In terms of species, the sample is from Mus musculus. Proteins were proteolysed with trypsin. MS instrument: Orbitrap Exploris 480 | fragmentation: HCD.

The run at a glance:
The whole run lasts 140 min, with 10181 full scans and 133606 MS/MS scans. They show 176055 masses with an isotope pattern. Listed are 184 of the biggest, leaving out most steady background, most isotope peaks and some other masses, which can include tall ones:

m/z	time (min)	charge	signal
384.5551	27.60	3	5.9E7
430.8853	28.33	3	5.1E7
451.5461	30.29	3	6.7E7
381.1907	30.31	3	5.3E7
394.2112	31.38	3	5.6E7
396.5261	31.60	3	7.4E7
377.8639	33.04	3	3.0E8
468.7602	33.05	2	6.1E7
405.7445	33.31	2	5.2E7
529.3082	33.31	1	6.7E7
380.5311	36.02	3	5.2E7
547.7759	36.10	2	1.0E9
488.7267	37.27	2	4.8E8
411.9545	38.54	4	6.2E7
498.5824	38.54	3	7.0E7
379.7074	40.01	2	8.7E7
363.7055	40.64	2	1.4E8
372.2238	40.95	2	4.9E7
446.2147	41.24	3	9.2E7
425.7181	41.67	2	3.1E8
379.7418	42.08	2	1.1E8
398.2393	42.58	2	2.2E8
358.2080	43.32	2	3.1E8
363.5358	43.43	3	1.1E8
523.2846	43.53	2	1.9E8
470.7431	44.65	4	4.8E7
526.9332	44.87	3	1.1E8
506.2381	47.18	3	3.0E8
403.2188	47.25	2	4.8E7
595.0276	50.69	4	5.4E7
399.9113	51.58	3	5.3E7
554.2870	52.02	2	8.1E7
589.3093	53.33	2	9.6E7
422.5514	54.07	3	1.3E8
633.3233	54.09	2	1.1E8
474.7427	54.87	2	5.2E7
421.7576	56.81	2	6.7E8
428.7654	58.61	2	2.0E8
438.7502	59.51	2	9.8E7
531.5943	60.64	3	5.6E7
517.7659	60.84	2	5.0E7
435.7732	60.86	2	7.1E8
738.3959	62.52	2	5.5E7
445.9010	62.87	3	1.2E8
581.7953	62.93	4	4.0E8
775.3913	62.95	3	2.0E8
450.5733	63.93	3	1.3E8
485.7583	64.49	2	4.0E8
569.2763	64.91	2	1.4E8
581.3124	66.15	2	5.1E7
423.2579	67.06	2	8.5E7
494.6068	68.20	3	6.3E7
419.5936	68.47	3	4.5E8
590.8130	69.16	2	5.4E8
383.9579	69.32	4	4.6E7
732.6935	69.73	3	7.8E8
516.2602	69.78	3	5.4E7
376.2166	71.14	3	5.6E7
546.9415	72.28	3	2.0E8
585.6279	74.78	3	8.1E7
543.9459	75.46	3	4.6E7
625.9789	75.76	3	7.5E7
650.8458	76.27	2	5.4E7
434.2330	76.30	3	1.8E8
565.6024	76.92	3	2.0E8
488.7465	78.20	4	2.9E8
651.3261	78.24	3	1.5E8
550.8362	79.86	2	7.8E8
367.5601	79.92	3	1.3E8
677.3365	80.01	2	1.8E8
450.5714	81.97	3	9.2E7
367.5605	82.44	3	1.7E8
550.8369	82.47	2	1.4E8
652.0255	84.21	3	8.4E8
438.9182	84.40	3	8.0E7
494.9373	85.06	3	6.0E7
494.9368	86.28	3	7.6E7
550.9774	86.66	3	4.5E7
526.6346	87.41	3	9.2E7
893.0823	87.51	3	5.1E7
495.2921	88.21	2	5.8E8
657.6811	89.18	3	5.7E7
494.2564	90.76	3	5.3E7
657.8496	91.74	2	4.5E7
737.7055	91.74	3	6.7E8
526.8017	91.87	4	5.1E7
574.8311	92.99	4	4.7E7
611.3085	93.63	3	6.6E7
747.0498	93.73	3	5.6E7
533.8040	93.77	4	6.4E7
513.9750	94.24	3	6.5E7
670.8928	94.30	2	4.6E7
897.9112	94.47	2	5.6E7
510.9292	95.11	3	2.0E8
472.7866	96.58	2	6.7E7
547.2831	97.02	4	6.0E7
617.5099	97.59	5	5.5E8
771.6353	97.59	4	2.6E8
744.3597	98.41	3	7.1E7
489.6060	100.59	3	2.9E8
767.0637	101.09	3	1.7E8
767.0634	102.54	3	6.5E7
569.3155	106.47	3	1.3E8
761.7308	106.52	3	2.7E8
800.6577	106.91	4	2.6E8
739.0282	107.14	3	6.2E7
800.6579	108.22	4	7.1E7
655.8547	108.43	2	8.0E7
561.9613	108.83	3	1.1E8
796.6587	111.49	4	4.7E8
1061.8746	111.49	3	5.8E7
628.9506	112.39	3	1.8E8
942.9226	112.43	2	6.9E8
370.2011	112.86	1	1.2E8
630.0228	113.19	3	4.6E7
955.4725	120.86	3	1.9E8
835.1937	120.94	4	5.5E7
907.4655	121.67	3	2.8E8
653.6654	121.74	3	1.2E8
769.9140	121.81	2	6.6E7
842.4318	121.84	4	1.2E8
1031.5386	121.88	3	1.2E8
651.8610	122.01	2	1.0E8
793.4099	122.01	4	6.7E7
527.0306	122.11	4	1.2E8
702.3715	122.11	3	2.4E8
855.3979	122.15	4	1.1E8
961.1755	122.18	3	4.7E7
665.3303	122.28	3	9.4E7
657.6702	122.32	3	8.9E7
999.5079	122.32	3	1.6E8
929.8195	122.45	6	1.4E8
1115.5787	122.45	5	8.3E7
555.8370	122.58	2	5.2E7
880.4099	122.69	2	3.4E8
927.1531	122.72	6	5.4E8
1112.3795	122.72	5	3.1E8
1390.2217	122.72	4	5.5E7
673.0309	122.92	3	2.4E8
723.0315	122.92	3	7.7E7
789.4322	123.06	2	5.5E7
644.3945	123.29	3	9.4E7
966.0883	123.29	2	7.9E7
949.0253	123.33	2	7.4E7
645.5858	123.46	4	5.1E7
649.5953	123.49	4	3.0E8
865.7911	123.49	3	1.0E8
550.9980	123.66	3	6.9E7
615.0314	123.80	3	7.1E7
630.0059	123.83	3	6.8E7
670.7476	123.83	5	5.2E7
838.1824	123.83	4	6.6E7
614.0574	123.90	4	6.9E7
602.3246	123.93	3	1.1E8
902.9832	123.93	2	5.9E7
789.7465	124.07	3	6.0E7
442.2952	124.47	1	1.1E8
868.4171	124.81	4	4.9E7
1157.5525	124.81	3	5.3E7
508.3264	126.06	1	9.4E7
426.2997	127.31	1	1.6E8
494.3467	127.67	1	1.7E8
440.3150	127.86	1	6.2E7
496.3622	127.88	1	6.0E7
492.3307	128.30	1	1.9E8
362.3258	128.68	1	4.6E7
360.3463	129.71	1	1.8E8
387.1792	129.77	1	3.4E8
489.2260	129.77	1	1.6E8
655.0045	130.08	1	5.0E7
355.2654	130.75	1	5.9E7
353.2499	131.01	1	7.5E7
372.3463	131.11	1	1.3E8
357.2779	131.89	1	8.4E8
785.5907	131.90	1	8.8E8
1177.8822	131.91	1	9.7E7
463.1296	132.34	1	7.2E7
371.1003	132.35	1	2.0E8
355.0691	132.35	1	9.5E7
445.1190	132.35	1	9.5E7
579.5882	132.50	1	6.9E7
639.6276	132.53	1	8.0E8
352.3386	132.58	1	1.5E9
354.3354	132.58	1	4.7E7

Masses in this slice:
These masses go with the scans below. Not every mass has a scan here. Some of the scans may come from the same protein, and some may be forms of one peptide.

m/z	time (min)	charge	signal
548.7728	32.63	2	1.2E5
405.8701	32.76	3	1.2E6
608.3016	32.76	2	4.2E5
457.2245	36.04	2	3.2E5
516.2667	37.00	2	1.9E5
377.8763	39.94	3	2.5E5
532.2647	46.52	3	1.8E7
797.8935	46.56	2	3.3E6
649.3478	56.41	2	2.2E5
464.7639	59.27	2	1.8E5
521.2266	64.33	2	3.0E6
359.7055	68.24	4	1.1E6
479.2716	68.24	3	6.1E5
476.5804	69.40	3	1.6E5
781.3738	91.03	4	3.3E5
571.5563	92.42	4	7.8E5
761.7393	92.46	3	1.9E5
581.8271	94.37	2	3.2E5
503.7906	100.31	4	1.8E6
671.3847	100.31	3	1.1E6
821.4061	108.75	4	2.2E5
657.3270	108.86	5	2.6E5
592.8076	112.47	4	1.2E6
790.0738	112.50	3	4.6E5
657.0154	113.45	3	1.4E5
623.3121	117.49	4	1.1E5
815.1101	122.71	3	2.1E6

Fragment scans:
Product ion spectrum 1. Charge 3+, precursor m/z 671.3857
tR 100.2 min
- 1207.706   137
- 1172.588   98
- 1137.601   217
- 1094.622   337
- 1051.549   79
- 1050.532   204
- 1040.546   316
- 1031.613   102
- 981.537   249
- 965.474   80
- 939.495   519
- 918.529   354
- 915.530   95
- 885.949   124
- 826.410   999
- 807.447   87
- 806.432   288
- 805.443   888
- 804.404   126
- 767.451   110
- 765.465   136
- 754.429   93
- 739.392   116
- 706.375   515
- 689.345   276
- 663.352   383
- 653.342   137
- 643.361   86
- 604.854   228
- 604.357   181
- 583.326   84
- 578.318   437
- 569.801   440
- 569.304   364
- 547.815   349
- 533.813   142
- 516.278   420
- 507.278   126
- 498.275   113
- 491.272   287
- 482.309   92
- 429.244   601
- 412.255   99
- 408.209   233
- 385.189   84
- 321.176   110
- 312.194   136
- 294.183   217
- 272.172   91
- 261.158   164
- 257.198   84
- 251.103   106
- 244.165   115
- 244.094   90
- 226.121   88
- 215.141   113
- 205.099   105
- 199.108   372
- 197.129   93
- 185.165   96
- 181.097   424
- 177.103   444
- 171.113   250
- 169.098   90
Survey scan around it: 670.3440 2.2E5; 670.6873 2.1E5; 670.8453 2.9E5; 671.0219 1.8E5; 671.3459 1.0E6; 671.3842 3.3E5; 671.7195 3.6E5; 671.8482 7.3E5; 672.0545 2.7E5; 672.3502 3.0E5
Assignments: 321.176 = y(3), 408.209 = y(4), 507.278 = y(5), 578.318 = y(6), 706.375 = y(7), 805.443 = y(8), 918.529 = y(9), 1031.613 = y(10), 257.198 = b(2), 482.309 = b(5), 765.465 = b(8), 981.537 = b(10), 491.272 = b(10)++, 1094.622 = b(11), 547.815 = b(11)++, 1207.706 = b(12), 604.357 = b(12)++, 689.345 = y(7)-NH3, 226.121 = int(PAG), 412.255 = int(IVQA), 604.854 = b(12)++ isotope
Top hit: KKPAGPSVSELIVQAVSSSK (99%)
Likely co-fragmented peptide: GFPTIYFSPANK (2+, m/z 671.35): 205.099 = b(2), 261.158 = y(2), 429.244 = y(4), 516.278 = y(5), 663.352 = y(6), 826.410 = b(7), 939.495 = y(8), 1040.546 = y(9), 1137.601 = y(10)

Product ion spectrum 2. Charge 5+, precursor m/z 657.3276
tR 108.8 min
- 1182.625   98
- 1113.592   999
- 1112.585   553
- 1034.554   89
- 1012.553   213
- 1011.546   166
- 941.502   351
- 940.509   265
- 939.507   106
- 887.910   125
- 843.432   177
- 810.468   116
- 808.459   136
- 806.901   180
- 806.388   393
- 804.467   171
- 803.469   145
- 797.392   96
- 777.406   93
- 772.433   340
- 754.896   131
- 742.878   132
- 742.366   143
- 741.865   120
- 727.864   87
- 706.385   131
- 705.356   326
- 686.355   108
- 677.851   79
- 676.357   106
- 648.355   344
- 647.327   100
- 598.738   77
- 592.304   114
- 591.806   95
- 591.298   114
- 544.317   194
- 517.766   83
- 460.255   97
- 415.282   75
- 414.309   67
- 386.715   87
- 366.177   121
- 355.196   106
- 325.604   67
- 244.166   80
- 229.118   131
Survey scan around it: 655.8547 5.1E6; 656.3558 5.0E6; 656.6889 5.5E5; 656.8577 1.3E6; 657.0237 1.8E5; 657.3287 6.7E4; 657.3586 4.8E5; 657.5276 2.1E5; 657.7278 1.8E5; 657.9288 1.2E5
Assignments: 772.433 = y(7), 386.715 = y(7)++, 460.255 = y(8)++, 517.766 = y(9)++, 591.298 = y(10)++, 705.356 = y(12)++, 754.896 = y(13)++, 229.118 = b(2), 366.177 = b(3), 706.385 = b(6), 843.432 = b(7), 940.509 = b(8), 1182.625 = b(10), 591.806 = b(10)++, 677.851 = b(12)++, 741.865 = b(13)++, 806.388 = b(14)++, 887.910 = b(15)++, 797.392 = b(14)-H2O++, 592.304 = b(10)++ isotope, 742.366 = b(13)++ isotope
Top hit: VEHINLHPELDGQEYVVEFDFPGKDSIR (99%)

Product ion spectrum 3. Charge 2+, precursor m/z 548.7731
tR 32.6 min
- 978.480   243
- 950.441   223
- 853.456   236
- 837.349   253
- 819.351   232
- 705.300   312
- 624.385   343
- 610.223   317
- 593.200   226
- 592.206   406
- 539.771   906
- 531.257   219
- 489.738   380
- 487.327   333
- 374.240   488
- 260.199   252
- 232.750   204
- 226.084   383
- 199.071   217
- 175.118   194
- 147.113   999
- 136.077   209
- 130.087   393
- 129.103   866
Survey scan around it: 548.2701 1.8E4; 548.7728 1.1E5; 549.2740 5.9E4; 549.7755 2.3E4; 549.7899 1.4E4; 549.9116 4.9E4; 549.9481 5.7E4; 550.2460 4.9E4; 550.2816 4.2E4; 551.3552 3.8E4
Assignments: 147.113 = y(1), 260.199 = y(2), 374.240 = y(3), 487.327 = y(4), 624.385 = y(5), 853.456 = y(7), 610.223 = b(5), 837.349 = b(7), 950.441 = b(8), 129.103 = y(1)-H2O, 130.087 = y(1)-NH3, 226.084 = b(2)-H2O, 592.206 = b(5)-H2O, 593.200 = b(5)-NH3, 705.300 = b(6)-H2O, 819.351 = b(7)-H2O, 539.771 = precursor-H2O++
Top hit: ENNDHINLK (99%)

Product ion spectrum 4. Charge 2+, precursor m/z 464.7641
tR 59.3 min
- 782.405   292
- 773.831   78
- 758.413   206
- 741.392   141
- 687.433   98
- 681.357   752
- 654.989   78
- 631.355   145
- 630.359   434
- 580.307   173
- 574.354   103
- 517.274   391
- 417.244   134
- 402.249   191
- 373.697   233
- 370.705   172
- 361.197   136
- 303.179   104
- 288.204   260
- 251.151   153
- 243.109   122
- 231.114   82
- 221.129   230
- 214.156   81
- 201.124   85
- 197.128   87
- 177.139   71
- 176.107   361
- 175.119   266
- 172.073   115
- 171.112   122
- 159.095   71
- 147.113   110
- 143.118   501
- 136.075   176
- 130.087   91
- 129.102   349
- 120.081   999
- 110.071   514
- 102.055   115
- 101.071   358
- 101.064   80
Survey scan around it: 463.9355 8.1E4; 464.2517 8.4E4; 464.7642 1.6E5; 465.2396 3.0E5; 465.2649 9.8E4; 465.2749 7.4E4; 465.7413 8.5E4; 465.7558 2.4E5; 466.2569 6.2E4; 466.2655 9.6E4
Assignments: 175.119 = y(1), 303.179 = y(2), 402.249 = y(3), 517.274 = y(4), 630.359 = y(5), 758.413 = y(6), 171.112 = b(2), 741.392 = y(6)-NH3, 370.705 = y(6)-H2O++, 143.118 = a(2), 101.071 = imm(Q)
Top hit: GLQLDVQR (99%)

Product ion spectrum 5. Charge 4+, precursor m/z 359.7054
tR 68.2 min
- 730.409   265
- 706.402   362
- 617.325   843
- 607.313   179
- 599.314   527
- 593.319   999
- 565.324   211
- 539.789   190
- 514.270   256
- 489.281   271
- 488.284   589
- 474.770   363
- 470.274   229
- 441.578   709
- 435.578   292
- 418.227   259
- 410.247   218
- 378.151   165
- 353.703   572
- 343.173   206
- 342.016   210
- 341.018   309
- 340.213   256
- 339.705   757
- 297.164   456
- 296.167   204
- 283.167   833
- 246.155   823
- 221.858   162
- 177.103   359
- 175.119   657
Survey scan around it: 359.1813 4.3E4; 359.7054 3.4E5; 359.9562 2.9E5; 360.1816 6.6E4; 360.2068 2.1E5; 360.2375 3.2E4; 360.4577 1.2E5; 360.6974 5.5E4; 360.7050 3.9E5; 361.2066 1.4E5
Assignments: 175.119 = y(1), 246.155 = y(2), 488.284 = y(4), 617.325 = y(5), 730.409 = y(6), 441.578 = y(11)+++, 706.402 = b(6), 353.703 = b(6)++, 410.247 = b(7)++, 474.770 = b(8)++, 470.274 = y(4)-H2O, 599.314 = y(5)-H2O, 343.173 = int(ADR)
Top hit: LADRIHLEELAR (98%)

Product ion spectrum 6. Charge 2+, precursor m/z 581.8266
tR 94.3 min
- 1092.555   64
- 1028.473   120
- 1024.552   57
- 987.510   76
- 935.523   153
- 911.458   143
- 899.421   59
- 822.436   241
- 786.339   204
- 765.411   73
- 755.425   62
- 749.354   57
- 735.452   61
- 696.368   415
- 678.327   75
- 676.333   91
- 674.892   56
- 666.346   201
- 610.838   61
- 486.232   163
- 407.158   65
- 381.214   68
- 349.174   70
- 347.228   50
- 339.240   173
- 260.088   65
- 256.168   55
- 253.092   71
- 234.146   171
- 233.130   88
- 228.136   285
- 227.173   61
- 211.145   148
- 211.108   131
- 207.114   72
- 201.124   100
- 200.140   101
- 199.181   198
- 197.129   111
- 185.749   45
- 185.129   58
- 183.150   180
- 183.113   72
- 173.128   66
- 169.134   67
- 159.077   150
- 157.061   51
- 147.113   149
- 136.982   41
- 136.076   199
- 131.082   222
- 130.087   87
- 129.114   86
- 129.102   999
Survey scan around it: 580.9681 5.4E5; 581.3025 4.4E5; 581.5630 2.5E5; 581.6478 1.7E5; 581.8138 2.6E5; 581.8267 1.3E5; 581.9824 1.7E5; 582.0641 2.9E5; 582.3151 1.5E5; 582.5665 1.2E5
Assignments: 147.113 = y(1), 666.346 = y(6), 765.411 = y(7), 822.436 = y(8), 935.523 = y(9), 228.136 = b(2), 129.102 = y(1)-H2O, 130.087 = y(1)-NH3, 211.108 = b(2)-NH3, 381.214 = b(4)-NH3, 200.140 = a(2), 260.088 = int(SGD), 407.158 = int(SGDF)
Top hit: LNLGVSGDFIK (95%)
Likely co-fragmented peptide: ASDGSFSLPLKPVISQPIHDSK (4+, m/z 581.56): 159.077 = b(2), 234.146 = y(2), 349.174 = y(3), 486.232 = y(4), 696.368 = y(6), 911.458 = y(8)

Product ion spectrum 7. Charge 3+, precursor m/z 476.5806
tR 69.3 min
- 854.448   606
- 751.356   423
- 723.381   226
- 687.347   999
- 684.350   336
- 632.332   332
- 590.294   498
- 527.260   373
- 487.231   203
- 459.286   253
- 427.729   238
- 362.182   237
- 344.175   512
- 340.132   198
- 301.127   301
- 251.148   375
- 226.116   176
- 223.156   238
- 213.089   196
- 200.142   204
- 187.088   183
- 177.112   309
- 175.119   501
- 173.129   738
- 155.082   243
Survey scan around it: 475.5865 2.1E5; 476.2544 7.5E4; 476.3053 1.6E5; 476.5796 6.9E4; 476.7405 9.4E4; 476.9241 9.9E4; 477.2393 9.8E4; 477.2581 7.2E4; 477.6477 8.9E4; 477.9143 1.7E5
Assignments: 175.119 = y(1), 590.294 = y(6), 687.347 = y(7), 344.175 = y(7)++, 251.148 = b(2), 527.260 = b(4), 723.381 = b(6)-H2O, 223.156 = a(2), 155.082 = int(PG)
Top hit: HLFEITPGGATER (90%)

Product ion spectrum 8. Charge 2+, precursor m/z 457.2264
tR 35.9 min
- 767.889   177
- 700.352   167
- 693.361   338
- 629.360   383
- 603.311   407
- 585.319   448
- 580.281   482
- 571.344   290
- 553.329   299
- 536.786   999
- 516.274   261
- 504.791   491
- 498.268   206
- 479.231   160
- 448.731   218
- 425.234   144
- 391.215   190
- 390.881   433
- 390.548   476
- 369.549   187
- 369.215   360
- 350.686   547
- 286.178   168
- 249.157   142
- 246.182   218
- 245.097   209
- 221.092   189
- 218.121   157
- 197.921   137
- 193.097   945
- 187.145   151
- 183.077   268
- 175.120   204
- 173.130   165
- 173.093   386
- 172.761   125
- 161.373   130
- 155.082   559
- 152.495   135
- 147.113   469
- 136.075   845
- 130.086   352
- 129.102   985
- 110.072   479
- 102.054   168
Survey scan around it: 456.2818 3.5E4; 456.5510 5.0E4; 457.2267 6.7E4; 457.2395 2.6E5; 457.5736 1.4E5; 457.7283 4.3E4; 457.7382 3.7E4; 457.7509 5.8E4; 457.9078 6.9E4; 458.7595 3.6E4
Assignments: 147.113 = y(1), 479.231 = y(5), 580.281 = y(6), 693.361 = y(7), 221.092 = b(2), 129.102 = y(1)-H2O, 130.086 = y(1)-NH3, 629.360 = y(7)-CH4SO, 193.097 = a(2), 136.075 = imm(Y)
Top hit: GYLTGM(+15.99)AGK (98%)

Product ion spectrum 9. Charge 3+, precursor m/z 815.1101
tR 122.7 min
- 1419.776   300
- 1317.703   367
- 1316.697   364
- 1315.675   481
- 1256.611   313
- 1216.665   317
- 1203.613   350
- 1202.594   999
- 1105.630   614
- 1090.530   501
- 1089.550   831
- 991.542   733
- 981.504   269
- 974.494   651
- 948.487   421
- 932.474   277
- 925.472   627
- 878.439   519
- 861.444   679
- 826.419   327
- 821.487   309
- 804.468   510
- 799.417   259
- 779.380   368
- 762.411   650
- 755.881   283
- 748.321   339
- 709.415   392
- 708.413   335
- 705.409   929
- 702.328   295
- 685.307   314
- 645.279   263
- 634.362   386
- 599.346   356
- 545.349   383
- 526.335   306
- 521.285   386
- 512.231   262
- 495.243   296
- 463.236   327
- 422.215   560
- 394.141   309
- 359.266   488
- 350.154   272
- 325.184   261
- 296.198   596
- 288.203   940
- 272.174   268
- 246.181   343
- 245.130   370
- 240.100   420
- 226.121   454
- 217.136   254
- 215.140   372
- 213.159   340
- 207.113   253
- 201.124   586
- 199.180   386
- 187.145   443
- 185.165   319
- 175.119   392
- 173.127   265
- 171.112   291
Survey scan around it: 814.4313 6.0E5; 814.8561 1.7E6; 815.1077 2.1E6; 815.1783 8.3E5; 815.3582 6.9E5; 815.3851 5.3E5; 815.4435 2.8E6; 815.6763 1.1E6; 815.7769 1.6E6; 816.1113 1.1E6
Assignments: 246.181 = y(2), 359.266 = y(3), 545.349 = y(4), 708.413 = y(5), 821.487 = y(6), 1105.630 = y(9), 1419.776 = y(12), 422.215 = b(4), 521.285 = b(5), 634.362 = b(6), 705.409 = b(7), 804.468 = b(8), 1216.665 = y(10)-NH3, 861.444 = y(15)-NH3++, 463.236 = int(LYW)
Top hit: VNHAVLAVGYGEQNGLLYWIVK (99%)

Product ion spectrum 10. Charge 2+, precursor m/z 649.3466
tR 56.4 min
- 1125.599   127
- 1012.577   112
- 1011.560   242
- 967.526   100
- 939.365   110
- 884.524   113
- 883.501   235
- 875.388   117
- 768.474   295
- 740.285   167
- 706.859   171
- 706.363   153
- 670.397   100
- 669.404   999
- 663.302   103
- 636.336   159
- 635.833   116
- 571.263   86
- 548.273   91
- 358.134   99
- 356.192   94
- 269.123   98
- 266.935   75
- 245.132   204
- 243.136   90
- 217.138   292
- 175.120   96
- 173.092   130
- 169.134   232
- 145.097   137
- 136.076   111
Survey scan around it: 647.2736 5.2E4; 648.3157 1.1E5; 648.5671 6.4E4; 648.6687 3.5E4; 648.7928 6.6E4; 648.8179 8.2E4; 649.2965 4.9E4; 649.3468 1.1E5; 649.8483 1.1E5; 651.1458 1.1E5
Assignments: 175.120 = y(1), 669.404 = y(6), 768.474 = y(7), 883.501 = y(8), 1011.560 = y(10), 1125.599 = y(11), 173.092 = b(2), 269.123 = b(3)-H2O, 145.097 = a(2), 358.134 = int(NGAD)
Top hit: TANGADVPQGVIR (99%)

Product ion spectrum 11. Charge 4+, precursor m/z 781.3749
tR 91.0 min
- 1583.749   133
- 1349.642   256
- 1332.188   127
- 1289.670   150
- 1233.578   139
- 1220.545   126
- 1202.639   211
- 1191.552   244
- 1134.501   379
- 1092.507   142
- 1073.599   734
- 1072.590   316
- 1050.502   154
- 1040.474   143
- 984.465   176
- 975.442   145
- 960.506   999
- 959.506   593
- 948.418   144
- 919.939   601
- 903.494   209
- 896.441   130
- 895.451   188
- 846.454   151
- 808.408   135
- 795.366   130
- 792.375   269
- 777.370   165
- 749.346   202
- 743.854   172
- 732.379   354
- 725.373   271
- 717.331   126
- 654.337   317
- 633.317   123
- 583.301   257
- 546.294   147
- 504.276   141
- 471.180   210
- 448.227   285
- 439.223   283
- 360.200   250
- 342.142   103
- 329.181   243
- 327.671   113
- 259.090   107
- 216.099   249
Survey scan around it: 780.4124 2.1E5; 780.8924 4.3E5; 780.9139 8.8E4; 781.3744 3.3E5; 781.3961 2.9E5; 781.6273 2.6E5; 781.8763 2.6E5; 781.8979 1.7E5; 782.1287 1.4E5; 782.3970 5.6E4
Assignments: 504.276 = y(4), 633.317 = y(5), 777.370 = y(7), 1092.507 = y(9), 1191.552 = y(10), 1349.642 = y(12), 743.854 = y(13)++, 1583.749 = y(14), 792.375 = y(14)++, 919.939 = y(17)++, 984.465 = y(18)++, 896.441 = y(25)+++, 583.301 = b(5), 654.337 = b(6), 327.671 = b(6)++, 725.373 = b(7), 975.442 = y(18)-H2O++, 1040.474 = y(19)-NH3++, 808.408 = b(8)-H2O, 895.451 = b(9)-H2O, 448.227 = b(9)-H2O++
Top hit: HGQLFAATSLEEPASPHGTVEWGSEEVTR (99%)
Likely co-fragmented peptide: SANSELGGIWSVGQR (2+, m/z 780.90): 360.200 = y(3), 732.379 = y(6), 959.506 = y(9), 1072.590 = y(10)

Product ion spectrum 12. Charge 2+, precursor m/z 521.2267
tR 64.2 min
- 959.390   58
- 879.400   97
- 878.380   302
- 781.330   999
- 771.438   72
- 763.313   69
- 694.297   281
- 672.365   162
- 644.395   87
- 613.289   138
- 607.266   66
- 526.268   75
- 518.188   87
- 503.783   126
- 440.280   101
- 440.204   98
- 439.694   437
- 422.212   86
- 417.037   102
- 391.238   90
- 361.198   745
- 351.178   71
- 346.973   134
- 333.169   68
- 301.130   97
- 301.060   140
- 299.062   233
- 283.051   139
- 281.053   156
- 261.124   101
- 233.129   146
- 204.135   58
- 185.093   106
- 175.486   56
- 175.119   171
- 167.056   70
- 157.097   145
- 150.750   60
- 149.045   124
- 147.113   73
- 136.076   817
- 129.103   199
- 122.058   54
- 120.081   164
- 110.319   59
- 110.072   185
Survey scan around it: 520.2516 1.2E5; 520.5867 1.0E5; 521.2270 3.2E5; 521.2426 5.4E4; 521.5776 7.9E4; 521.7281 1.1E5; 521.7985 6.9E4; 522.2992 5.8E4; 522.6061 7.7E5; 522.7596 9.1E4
Assignments: 175.119 = y(1), 361.198 = y(2), 607.266 = y(4), 694.297 = y(5), 781.330 = y(6), 878.380 = y(7), 439.694 = y(7)++, 261.124 = b(2), 763.313 = y(6)-H2O, 233.129 = a(2), 157.097 = int(PS-CO), 185.093 = int(PS), 518.188 = int(PSSMD), 136.076 = imm(Y)
Top hit: YPSSMDWR (99%)

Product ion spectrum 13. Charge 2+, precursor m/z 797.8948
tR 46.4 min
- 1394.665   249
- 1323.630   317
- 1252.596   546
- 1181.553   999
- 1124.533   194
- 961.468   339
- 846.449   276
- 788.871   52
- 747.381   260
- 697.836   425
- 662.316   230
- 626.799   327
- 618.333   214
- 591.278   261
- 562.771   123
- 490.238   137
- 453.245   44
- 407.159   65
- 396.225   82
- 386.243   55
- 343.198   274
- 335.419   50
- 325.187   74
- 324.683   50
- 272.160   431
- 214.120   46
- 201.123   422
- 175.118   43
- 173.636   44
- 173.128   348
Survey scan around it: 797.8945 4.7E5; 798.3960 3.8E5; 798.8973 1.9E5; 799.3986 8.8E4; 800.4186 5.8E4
Assignments: 175.118 = y(1), 490.238 = y(4), 618.333 = y(5), 747.381 = y(6), 846.449 = y(7), 961.468 = y(8), 1124.533 = y(9), 562.771 = y(9)++, 1181.553 = y(10), 591.278 = y(10)++, 1252.596 = y(11), 626.799 = y(11)++, 1323.630 = y(12), 662.316 = y(12)++, 1394.665 = y(13), 697.836 = y(13)++, 201.123 = b(2), 272.160 = b(3), 343.198 = b(4), 325.187 = b(4)-H2O, 396.225 = b(5)-H2O, 453.245 = b(6)-H2O, 173.128 = a(2), 214.120 = int(AAA), 407.159 = int(AGYD)
Top hit: SLAAAGYDVEKNNSR (99%)

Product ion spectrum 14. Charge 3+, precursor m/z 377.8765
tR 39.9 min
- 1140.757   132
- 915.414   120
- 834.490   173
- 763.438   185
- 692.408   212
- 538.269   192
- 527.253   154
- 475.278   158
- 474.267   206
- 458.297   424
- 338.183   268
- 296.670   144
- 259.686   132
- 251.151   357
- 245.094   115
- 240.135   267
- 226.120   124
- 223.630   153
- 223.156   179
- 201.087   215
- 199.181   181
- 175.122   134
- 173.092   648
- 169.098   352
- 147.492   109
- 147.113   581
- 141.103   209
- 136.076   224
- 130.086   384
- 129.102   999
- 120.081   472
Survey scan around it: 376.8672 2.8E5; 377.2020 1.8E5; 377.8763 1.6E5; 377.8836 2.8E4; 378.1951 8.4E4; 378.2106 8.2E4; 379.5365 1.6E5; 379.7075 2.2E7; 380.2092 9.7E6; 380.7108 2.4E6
Assignments: 147.113 = y(1), 458.297 = y(4), 692.408 = y(6), 763.438 = y(7), 834.490 = y(8), 201.087 = b(2), 129.102 = y(1)-H2O, 130.086 = y(1)-NH3, 173.092 = a(2), 240.135 = int(PAA)
Top hit: AEPAAPHPTLK (95%)

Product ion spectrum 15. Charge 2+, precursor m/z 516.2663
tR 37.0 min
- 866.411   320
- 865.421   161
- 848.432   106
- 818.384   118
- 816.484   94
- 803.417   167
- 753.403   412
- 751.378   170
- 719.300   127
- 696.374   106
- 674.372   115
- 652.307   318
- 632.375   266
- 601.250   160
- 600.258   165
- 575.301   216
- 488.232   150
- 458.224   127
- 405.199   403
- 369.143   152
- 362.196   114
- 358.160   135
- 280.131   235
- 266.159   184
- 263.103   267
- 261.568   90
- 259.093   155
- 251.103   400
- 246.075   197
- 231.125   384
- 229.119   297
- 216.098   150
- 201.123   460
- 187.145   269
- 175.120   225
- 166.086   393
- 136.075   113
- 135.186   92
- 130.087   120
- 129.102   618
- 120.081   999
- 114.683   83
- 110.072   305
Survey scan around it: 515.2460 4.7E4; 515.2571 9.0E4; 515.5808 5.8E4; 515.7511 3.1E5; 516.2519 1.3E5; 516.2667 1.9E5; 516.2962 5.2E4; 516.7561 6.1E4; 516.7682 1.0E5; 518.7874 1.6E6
Assignments: 575.301 = y(5), 674.372 = y(6), 803.417 = y(7), 229.119 = b(2), 358.160 = b(3), 129.102 = y(1)-H2O, 130.087 = y(1)-NH3, 458.224 = y(8)-NH3++, 201.123 = a(2)
Top hit: VEEVEDAIK (90%)

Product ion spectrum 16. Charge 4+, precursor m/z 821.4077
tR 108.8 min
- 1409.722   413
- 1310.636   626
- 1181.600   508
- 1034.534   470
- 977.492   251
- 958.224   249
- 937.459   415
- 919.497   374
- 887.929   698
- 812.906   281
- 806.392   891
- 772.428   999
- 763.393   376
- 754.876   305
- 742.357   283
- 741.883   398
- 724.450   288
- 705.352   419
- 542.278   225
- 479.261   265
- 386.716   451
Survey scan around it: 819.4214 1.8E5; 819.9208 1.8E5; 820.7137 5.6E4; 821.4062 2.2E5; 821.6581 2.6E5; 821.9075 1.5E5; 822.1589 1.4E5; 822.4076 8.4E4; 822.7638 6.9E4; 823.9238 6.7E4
Same neutral mass as scan 2, in a different charge state and at about the same time. Shared peaks include that scan's b(14)++, b(15)++, y(7), y(7)++ and y(12)++.
Assignments: 772.428 = y(7), 386.716 = y(7)++, 919.497 = y(8), 1034.534 = y(9), 1181.600 = y(10), 1310.636 = y(11), 1409.722 = y(12), 705.352 = y(12)++, 754.876 = y(13)++, 479.261 = b(4), 741.883 = b(13)++, 806.392 = b(14)++, 887.929 = b(15)++, 937.459 = b(16)++
Top hit: VEHINLHPELDGQEYVVEFDFPGKDSIR (90%)

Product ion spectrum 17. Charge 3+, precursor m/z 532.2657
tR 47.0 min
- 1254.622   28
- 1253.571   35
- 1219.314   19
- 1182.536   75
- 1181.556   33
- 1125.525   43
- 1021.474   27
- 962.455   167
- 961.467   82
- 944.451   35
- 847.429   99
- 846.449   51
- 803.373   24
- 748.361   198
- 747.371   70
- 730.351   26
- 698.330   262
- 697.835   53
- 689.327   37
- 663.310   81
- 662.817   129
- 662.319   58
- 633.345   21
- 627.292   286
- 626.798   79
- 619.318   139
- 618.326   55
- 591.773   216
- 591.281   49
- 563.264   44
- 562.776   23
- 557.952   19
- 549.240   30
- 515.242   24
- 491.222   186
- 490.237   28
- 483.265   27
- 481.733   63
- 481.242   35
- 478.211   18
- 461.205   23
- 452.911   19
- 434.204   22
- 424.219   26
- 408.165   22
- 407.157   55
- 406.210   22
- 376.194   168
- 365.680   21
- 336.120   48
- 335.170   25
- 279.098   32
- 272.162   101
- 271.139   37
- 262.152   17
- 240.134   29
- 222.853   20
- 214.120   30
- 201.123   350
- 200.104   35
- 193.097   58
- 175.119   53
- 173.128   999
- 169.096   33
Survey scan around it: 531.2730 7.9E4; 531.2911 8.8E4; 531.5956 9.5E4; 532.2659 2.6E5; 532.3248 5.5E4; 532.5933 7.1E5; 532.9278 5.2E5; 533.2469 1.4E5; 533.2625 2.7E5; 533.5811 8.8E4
The same neutral mass as scan 13, in a different charge state. The peaks in common include scan 13's y(7), y(8), y(9)++, y(10), y(10)++, y(11)++, y(12)++ and y(13)++.
Assignments: 175.119 = y(1), 262.152 = y(2), 376.194 = y(3), 490.237 = y(4), 618.326 = y(5), 747.371 = y(6), 846.449 = y(7), 961.467 = y(8), 481.242 = y(8)++, 562.776 = y(9)++, 1181.556 = y(10), 591.281 = y(10)++, 626.798 = y(11)++, 662.319 = y(12)++, 697.835 = y(13)++, 201.123 = b(2), 272.162 = b(3), 730.351 = y(6)-NH3, 365.680 = y(6)-NH3++, 944.451 = y(8)-NH3, 689.327 = y(13)-NH3++, 173.128 = a(2), 200.104 = int(AAG), 214.120 = int(AAA), 271.139 = int(AAAG), 279.098 = int(YD), 336.120 = int(GYD), 407.157 = int(AGYD)
Top hit: SLAAAGYDVEKNNSR (99%)

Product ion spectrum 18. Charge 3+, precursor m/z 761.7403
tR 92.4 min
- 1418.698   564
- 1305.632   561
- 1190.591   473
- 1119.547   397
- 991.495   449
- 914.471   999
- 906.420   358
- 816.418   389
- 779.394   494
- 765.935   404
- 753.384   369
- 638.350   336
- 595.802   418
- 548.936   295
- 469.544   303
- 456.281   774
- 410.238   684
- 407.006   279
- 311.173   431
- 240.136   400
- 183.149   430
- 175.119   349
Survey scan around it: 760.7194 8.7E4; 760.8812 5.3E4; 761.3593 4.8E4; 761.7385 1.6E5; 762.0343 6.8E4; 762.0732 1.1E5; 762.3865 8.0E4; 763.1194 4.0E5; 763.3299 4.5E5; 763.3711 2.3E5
Assignments: 175.119 = y(1), 991.495 = y(8), 1119.547 = y(9), 1190.591 = y(10), 595.802 = y(10)++, 1305.632 = y(11), 1418.698 = y(12), 816.418 = y(14)++, 914.471 = y(16)++, 456.281 = b(4), 240.136 = b(2)-H2O, 638.350 = b(12)-NH3++, 311.173 = int(PVN)
Top hit: KEVVPVNVLDAQEEMKEVAR (90%)

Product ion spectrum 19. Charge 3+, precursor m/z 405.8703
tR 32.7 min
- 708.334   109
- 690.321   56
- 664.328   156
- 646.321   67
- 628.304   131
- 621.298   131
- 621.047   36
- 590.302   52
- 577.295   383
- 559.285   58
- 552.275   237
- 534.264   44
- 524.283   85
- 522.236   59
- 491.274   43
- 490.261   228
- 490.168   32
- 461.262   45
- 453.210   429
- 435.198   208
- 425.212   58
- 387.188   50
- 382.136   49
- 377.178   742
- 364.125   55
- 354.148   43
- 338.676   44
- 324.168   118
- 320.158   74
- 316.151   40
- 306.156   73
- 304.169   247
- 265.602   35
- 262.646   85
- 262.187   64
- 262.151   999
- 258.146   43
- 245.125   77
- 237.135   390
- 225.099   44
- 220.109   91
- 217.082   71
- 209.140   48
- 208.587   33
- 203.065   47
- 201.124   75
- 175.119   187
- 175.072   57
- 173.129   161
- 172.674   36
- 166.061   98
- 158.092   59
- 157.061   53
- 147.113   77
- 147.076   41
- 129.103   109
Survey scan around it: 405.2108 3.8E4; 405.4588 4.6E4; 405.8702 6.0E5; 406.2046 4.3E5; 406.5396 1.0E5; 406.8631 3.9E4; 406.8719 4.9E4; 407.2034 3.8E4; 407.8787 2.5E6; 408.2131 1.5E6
Assignments: 175.119 = y(1), 262.151 = y(2), 377.178 = y(3), 490.261 = y(4), 577.295 = y(5), 664.328 = y(6), 237.135 = b(2), 324.168 = b(3), 453.210 = b(4), 552.275 = b(5), 320.158 = b(6)++, 158.092 = y(1)-NH3, 245.125 = y(2)-NH3, 559.285 = y(5)-H2O, 646.321 = y(6)-H2O, 306.156 = b(3)-H2O, 435.198 = b(4)-H2O, 534.264 = b(5)-H2O, 621.298 = b(6)-H2O, 708.334 = b(7)-H2O, 209.140 = a(2), 425.212 = a(4), 524.283 = a(5), 147.076 = int(SS-CO), 157.061 = int(SS-H2O), 173.129 = int(SL-CO), 175.072 = int(SS), 201.124 = int(SL), 203.065 = int(DS), 217.082 = int(SE), 225.099 = int(HS), 316.151 = int(SEV)
Top hit: VHSEVSSLDSR (99%)

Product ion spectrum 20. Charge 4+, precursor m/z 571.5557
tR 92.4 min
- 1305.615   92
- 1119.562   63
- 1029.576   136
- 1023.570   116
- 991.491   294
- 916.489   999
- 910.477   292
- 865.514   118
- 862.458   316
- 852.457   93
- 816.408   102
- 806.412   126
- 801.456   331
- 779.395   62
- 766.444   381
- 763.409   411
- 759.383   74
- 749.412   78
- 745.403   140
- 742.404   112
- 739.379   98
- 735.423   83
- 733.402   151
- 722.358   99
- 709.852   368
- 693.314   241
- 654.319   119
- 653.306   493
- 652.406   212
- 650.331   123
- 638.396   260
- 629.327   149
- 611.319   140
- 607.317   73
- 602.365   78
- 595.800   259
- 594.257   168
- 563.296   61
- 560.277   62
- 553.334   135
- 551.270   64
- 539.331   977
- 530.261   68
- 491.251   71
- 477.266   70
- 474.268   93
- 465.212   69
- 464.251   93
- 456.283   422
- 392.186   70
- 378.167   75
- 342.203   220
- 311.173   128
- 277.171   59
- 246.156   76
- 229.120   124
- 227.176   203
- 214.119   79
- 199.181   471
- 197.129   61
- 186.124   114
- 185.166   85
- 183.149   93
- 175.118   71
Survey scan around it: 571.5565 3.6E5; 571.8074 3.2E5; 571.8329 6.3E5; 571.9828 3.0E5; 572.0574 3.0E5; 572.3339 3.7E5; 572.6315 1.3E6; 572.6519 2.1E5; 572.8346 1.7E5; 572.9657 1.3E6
The same neutral mass as scan 18, in a different charge state and at about the same time. Shared peaks include that scan's b(4), y(1), y(8), y(9), y(10)++, y(11) and y(14)++.
Assignments: 175.118 = y(1), 246.156 = y(2), 474.268 = y(4), 602.365 = y(5), 733.402 = y(6), 862.458 = y(7), 991.491 = y(8), 1119.562 = y(9), 560.277 = y(9)++, 595.800 = y(10)++, 1305.615 = y(11), 653.306 = y(11)++, 709.852 = y(12)++, 759.383 = y(13)++, 816.408 = y(14)++, 456.283 = b(4), 553.334 = b(5), 277.171 = b(5)++, 652.406 = b(6), 766.444 = b(7), 865.514 = b(8), 229.120 = y(4)-NH3++, 551.270 = y(9)-H2O++, 749.412 = b(7)-NH3, 311.173 = int(PVN)
Top hit: KEVVPVNVLDAQEEMKEVAR (99%)
Likely co-fragmented peptide: LLHDQVGVIQFGPYK (3+, m/z 571.98): 227.176 = b(2), 464.251 = y(4), 607.317 = b(5), 611.319 = y(5), 739.379 = y(6), 763.409 = b(7), 852.457 = y(7)

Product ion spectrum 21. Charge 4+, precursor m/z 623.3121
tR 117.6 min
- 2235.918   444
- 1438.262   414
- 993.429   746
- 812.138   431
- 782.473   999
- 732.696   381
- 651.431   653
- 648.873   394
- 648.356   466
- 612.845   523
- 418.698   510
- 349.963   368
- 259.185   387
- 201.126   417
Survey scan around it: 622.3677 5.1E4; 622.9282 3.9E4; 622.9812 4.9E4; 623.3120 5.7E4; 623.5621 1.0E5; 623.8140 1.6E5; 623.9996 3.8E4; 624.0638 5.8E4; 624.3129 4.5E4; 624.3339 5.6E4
Assignments: 651.431 = y(5), 782.473 = y(6), 612.845 = y(11)++, 993.429 = b(8)
Top hit: SSEQREFEMAAGTANVMHLLIR (60%)

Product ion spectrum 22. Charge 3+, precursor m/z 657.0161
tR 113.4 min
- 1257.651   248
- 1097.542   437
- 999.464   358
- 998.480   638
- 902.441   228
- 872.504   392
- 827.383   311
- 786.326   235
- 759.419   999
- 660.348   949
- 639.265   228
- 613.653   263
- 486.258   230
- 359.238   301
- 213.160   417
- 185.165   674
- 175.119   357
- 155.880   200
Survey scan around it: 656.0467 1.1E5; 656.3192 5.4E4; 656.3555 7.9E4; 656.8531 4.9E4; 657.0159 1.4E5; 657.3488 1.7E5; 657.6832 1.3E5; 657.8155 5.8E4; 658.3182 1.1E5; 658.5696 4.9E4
Assignments: 175.119 = y(1), 359.238 = y(3), 660.348 = y(5), 759.419 = y(6), 872.504 = y(7), 1257.651 = y(11), 213.160 = b(2), 998.480 = b(10), 1097.542 = b(11), 185.165 = a(2)
Top hit: VLFSAGHDGNVIVWDLAR (90%)

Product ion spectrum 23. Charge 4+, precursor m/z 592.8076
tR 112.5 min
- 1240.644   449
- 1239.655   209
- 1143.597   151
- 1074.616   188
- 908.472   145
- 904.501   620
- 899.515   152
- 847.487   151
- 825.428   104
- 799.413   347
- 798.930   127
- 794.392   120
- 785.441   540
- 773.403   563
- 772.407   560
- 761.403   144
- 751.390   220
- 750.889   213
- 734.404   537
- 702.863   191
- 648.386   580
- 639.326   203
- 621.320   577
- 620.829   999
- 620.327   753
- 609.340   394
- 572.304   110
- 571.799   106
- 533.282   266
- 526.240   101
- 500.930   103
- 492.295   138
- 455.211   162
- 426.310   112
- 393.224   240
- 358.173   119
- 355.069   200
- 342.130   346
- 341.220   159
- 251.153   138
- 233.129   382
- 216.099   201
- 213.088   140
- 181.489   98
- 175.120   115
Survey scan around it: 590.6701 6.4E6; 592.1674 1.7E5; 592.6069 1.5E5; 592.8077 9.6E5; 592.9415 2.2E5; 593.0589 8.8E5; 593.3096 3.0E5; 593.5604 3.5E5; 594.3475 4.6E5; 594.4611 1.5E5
Assignments: 175.120 = y(1), 492.295 = y(4), 648.386 = y(6), 785.441 = y(7), 393.224 = y(7)++, 571.799 = y(10)++, 1239.655 = y(11), 620.327 = y(11)++, 609.340 = b(5), 772.407 = b(6), 342.130 = int(PDE), 455.211 = int(PDEI), 572.304 = y(10)++ isotope, 620.829 = y(11)++ isotope, 773.403 = b(6) isotope
Top hit: KSVFFYPPYPDEIHGVFAVR (90%)

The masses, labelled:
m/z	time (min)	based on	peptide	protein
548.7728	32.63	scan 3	ENNDHINLK	Sumo2
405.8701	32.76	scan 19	VHSEVSSLDSR	Acot9
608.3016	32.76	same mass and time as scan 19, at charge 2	VHSEVSSLDSR	Acot9
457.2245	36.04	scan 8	GYLTGM(+15.99)AGK	Arsa
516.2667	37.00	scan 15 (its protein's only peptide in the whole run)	VEEVEDAIK	Limk2 (rests on one peptide)
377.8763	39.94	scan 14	AEPAAPHPTLK	Gatad2a
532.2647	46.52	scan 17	SLAAAGYDVEKNNSR	H1-1
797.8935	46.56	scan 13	SLAAAGYDVEKNNSR	H1-1
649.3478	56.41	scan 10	TANGADVPQGVIR	Arhgap18
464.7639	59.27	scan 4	GLQLDVQR	Mtss1
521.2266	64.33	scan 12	YPSSMDWR	Ctsh
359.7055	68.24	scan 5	LADRIHLEELAR	Pepd
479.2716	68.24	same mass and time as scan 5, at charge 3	LADRIHLEELAR	Pepd
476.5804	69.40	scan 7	HLFEITPGGATER	Arhgap22
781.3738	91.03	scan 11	HGQLFAATSLEEPASPHGTVEWGSEEVTR	Arhgap22
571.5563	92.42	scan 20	KEVVPVNVLDAQEEMKEVAR	Eprs1
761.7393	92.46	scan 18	KEVVPVNVLDAQEEMKEVAR	Eprs1
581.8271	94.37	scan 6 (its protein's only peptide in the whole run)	LNLGVSGDFIK	Yipf4 (rests on one peptide)
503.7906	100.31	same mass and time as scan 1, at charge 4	KKPAGPSVSELIVQAVSSSK	H1-1
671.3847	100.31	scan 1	KKPAGPSVSELIVQAVSSSK	H1-1
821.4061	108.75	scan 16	VEHINLHPELDGQEYVVEFDFPGKDSIR	Top1
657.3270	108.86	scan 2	VEHINLHPELDGQEYVVEFDFPGKDSIR	Top1
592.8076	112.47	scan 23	KSVFFYPPYPDEIHGVFAVR	Arsa
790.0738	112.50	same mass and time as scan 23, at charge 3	KSVFFYPPYPDEIHGVFAVR	Arsa
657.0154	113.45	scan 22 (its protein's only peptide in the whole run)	VLFSAGHDGNVIVWDLAR	Phip (rests on one peptide)
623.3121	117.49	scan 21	SSEQREFEMAAGTANVMHLLIR (uncertain)	Arhgap18, if the peptide is right
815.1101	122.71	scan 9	VNHAVLAVGYGEQNGLLYWIVK	Ctsh

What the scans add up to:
- Scans 1, 13 and 17: 2 peptides of Histone H1.1 (H1-1, P43275). These scans cover residues 35-54 and 67-81 of its 213 residues.
- Scans 7 and 11: 2 peptides of Rho GTPase-activating protein 22 (Arhgap22, Q8BL80). These scans cover residues 107-119 and 351-379 of its 702 residues.
- Scans 8 and 23: 2 peptides of Arylsulfatase A (Arsa, P50428). These scans cover residues 114-122 and 370-389 of its 506 residues.
- Scans 9 and 12: 2 peptides of Pro-cathepsin H (Ctsh, P49935). These scans cover residues 114-121 and 277-298 of its 333 residues.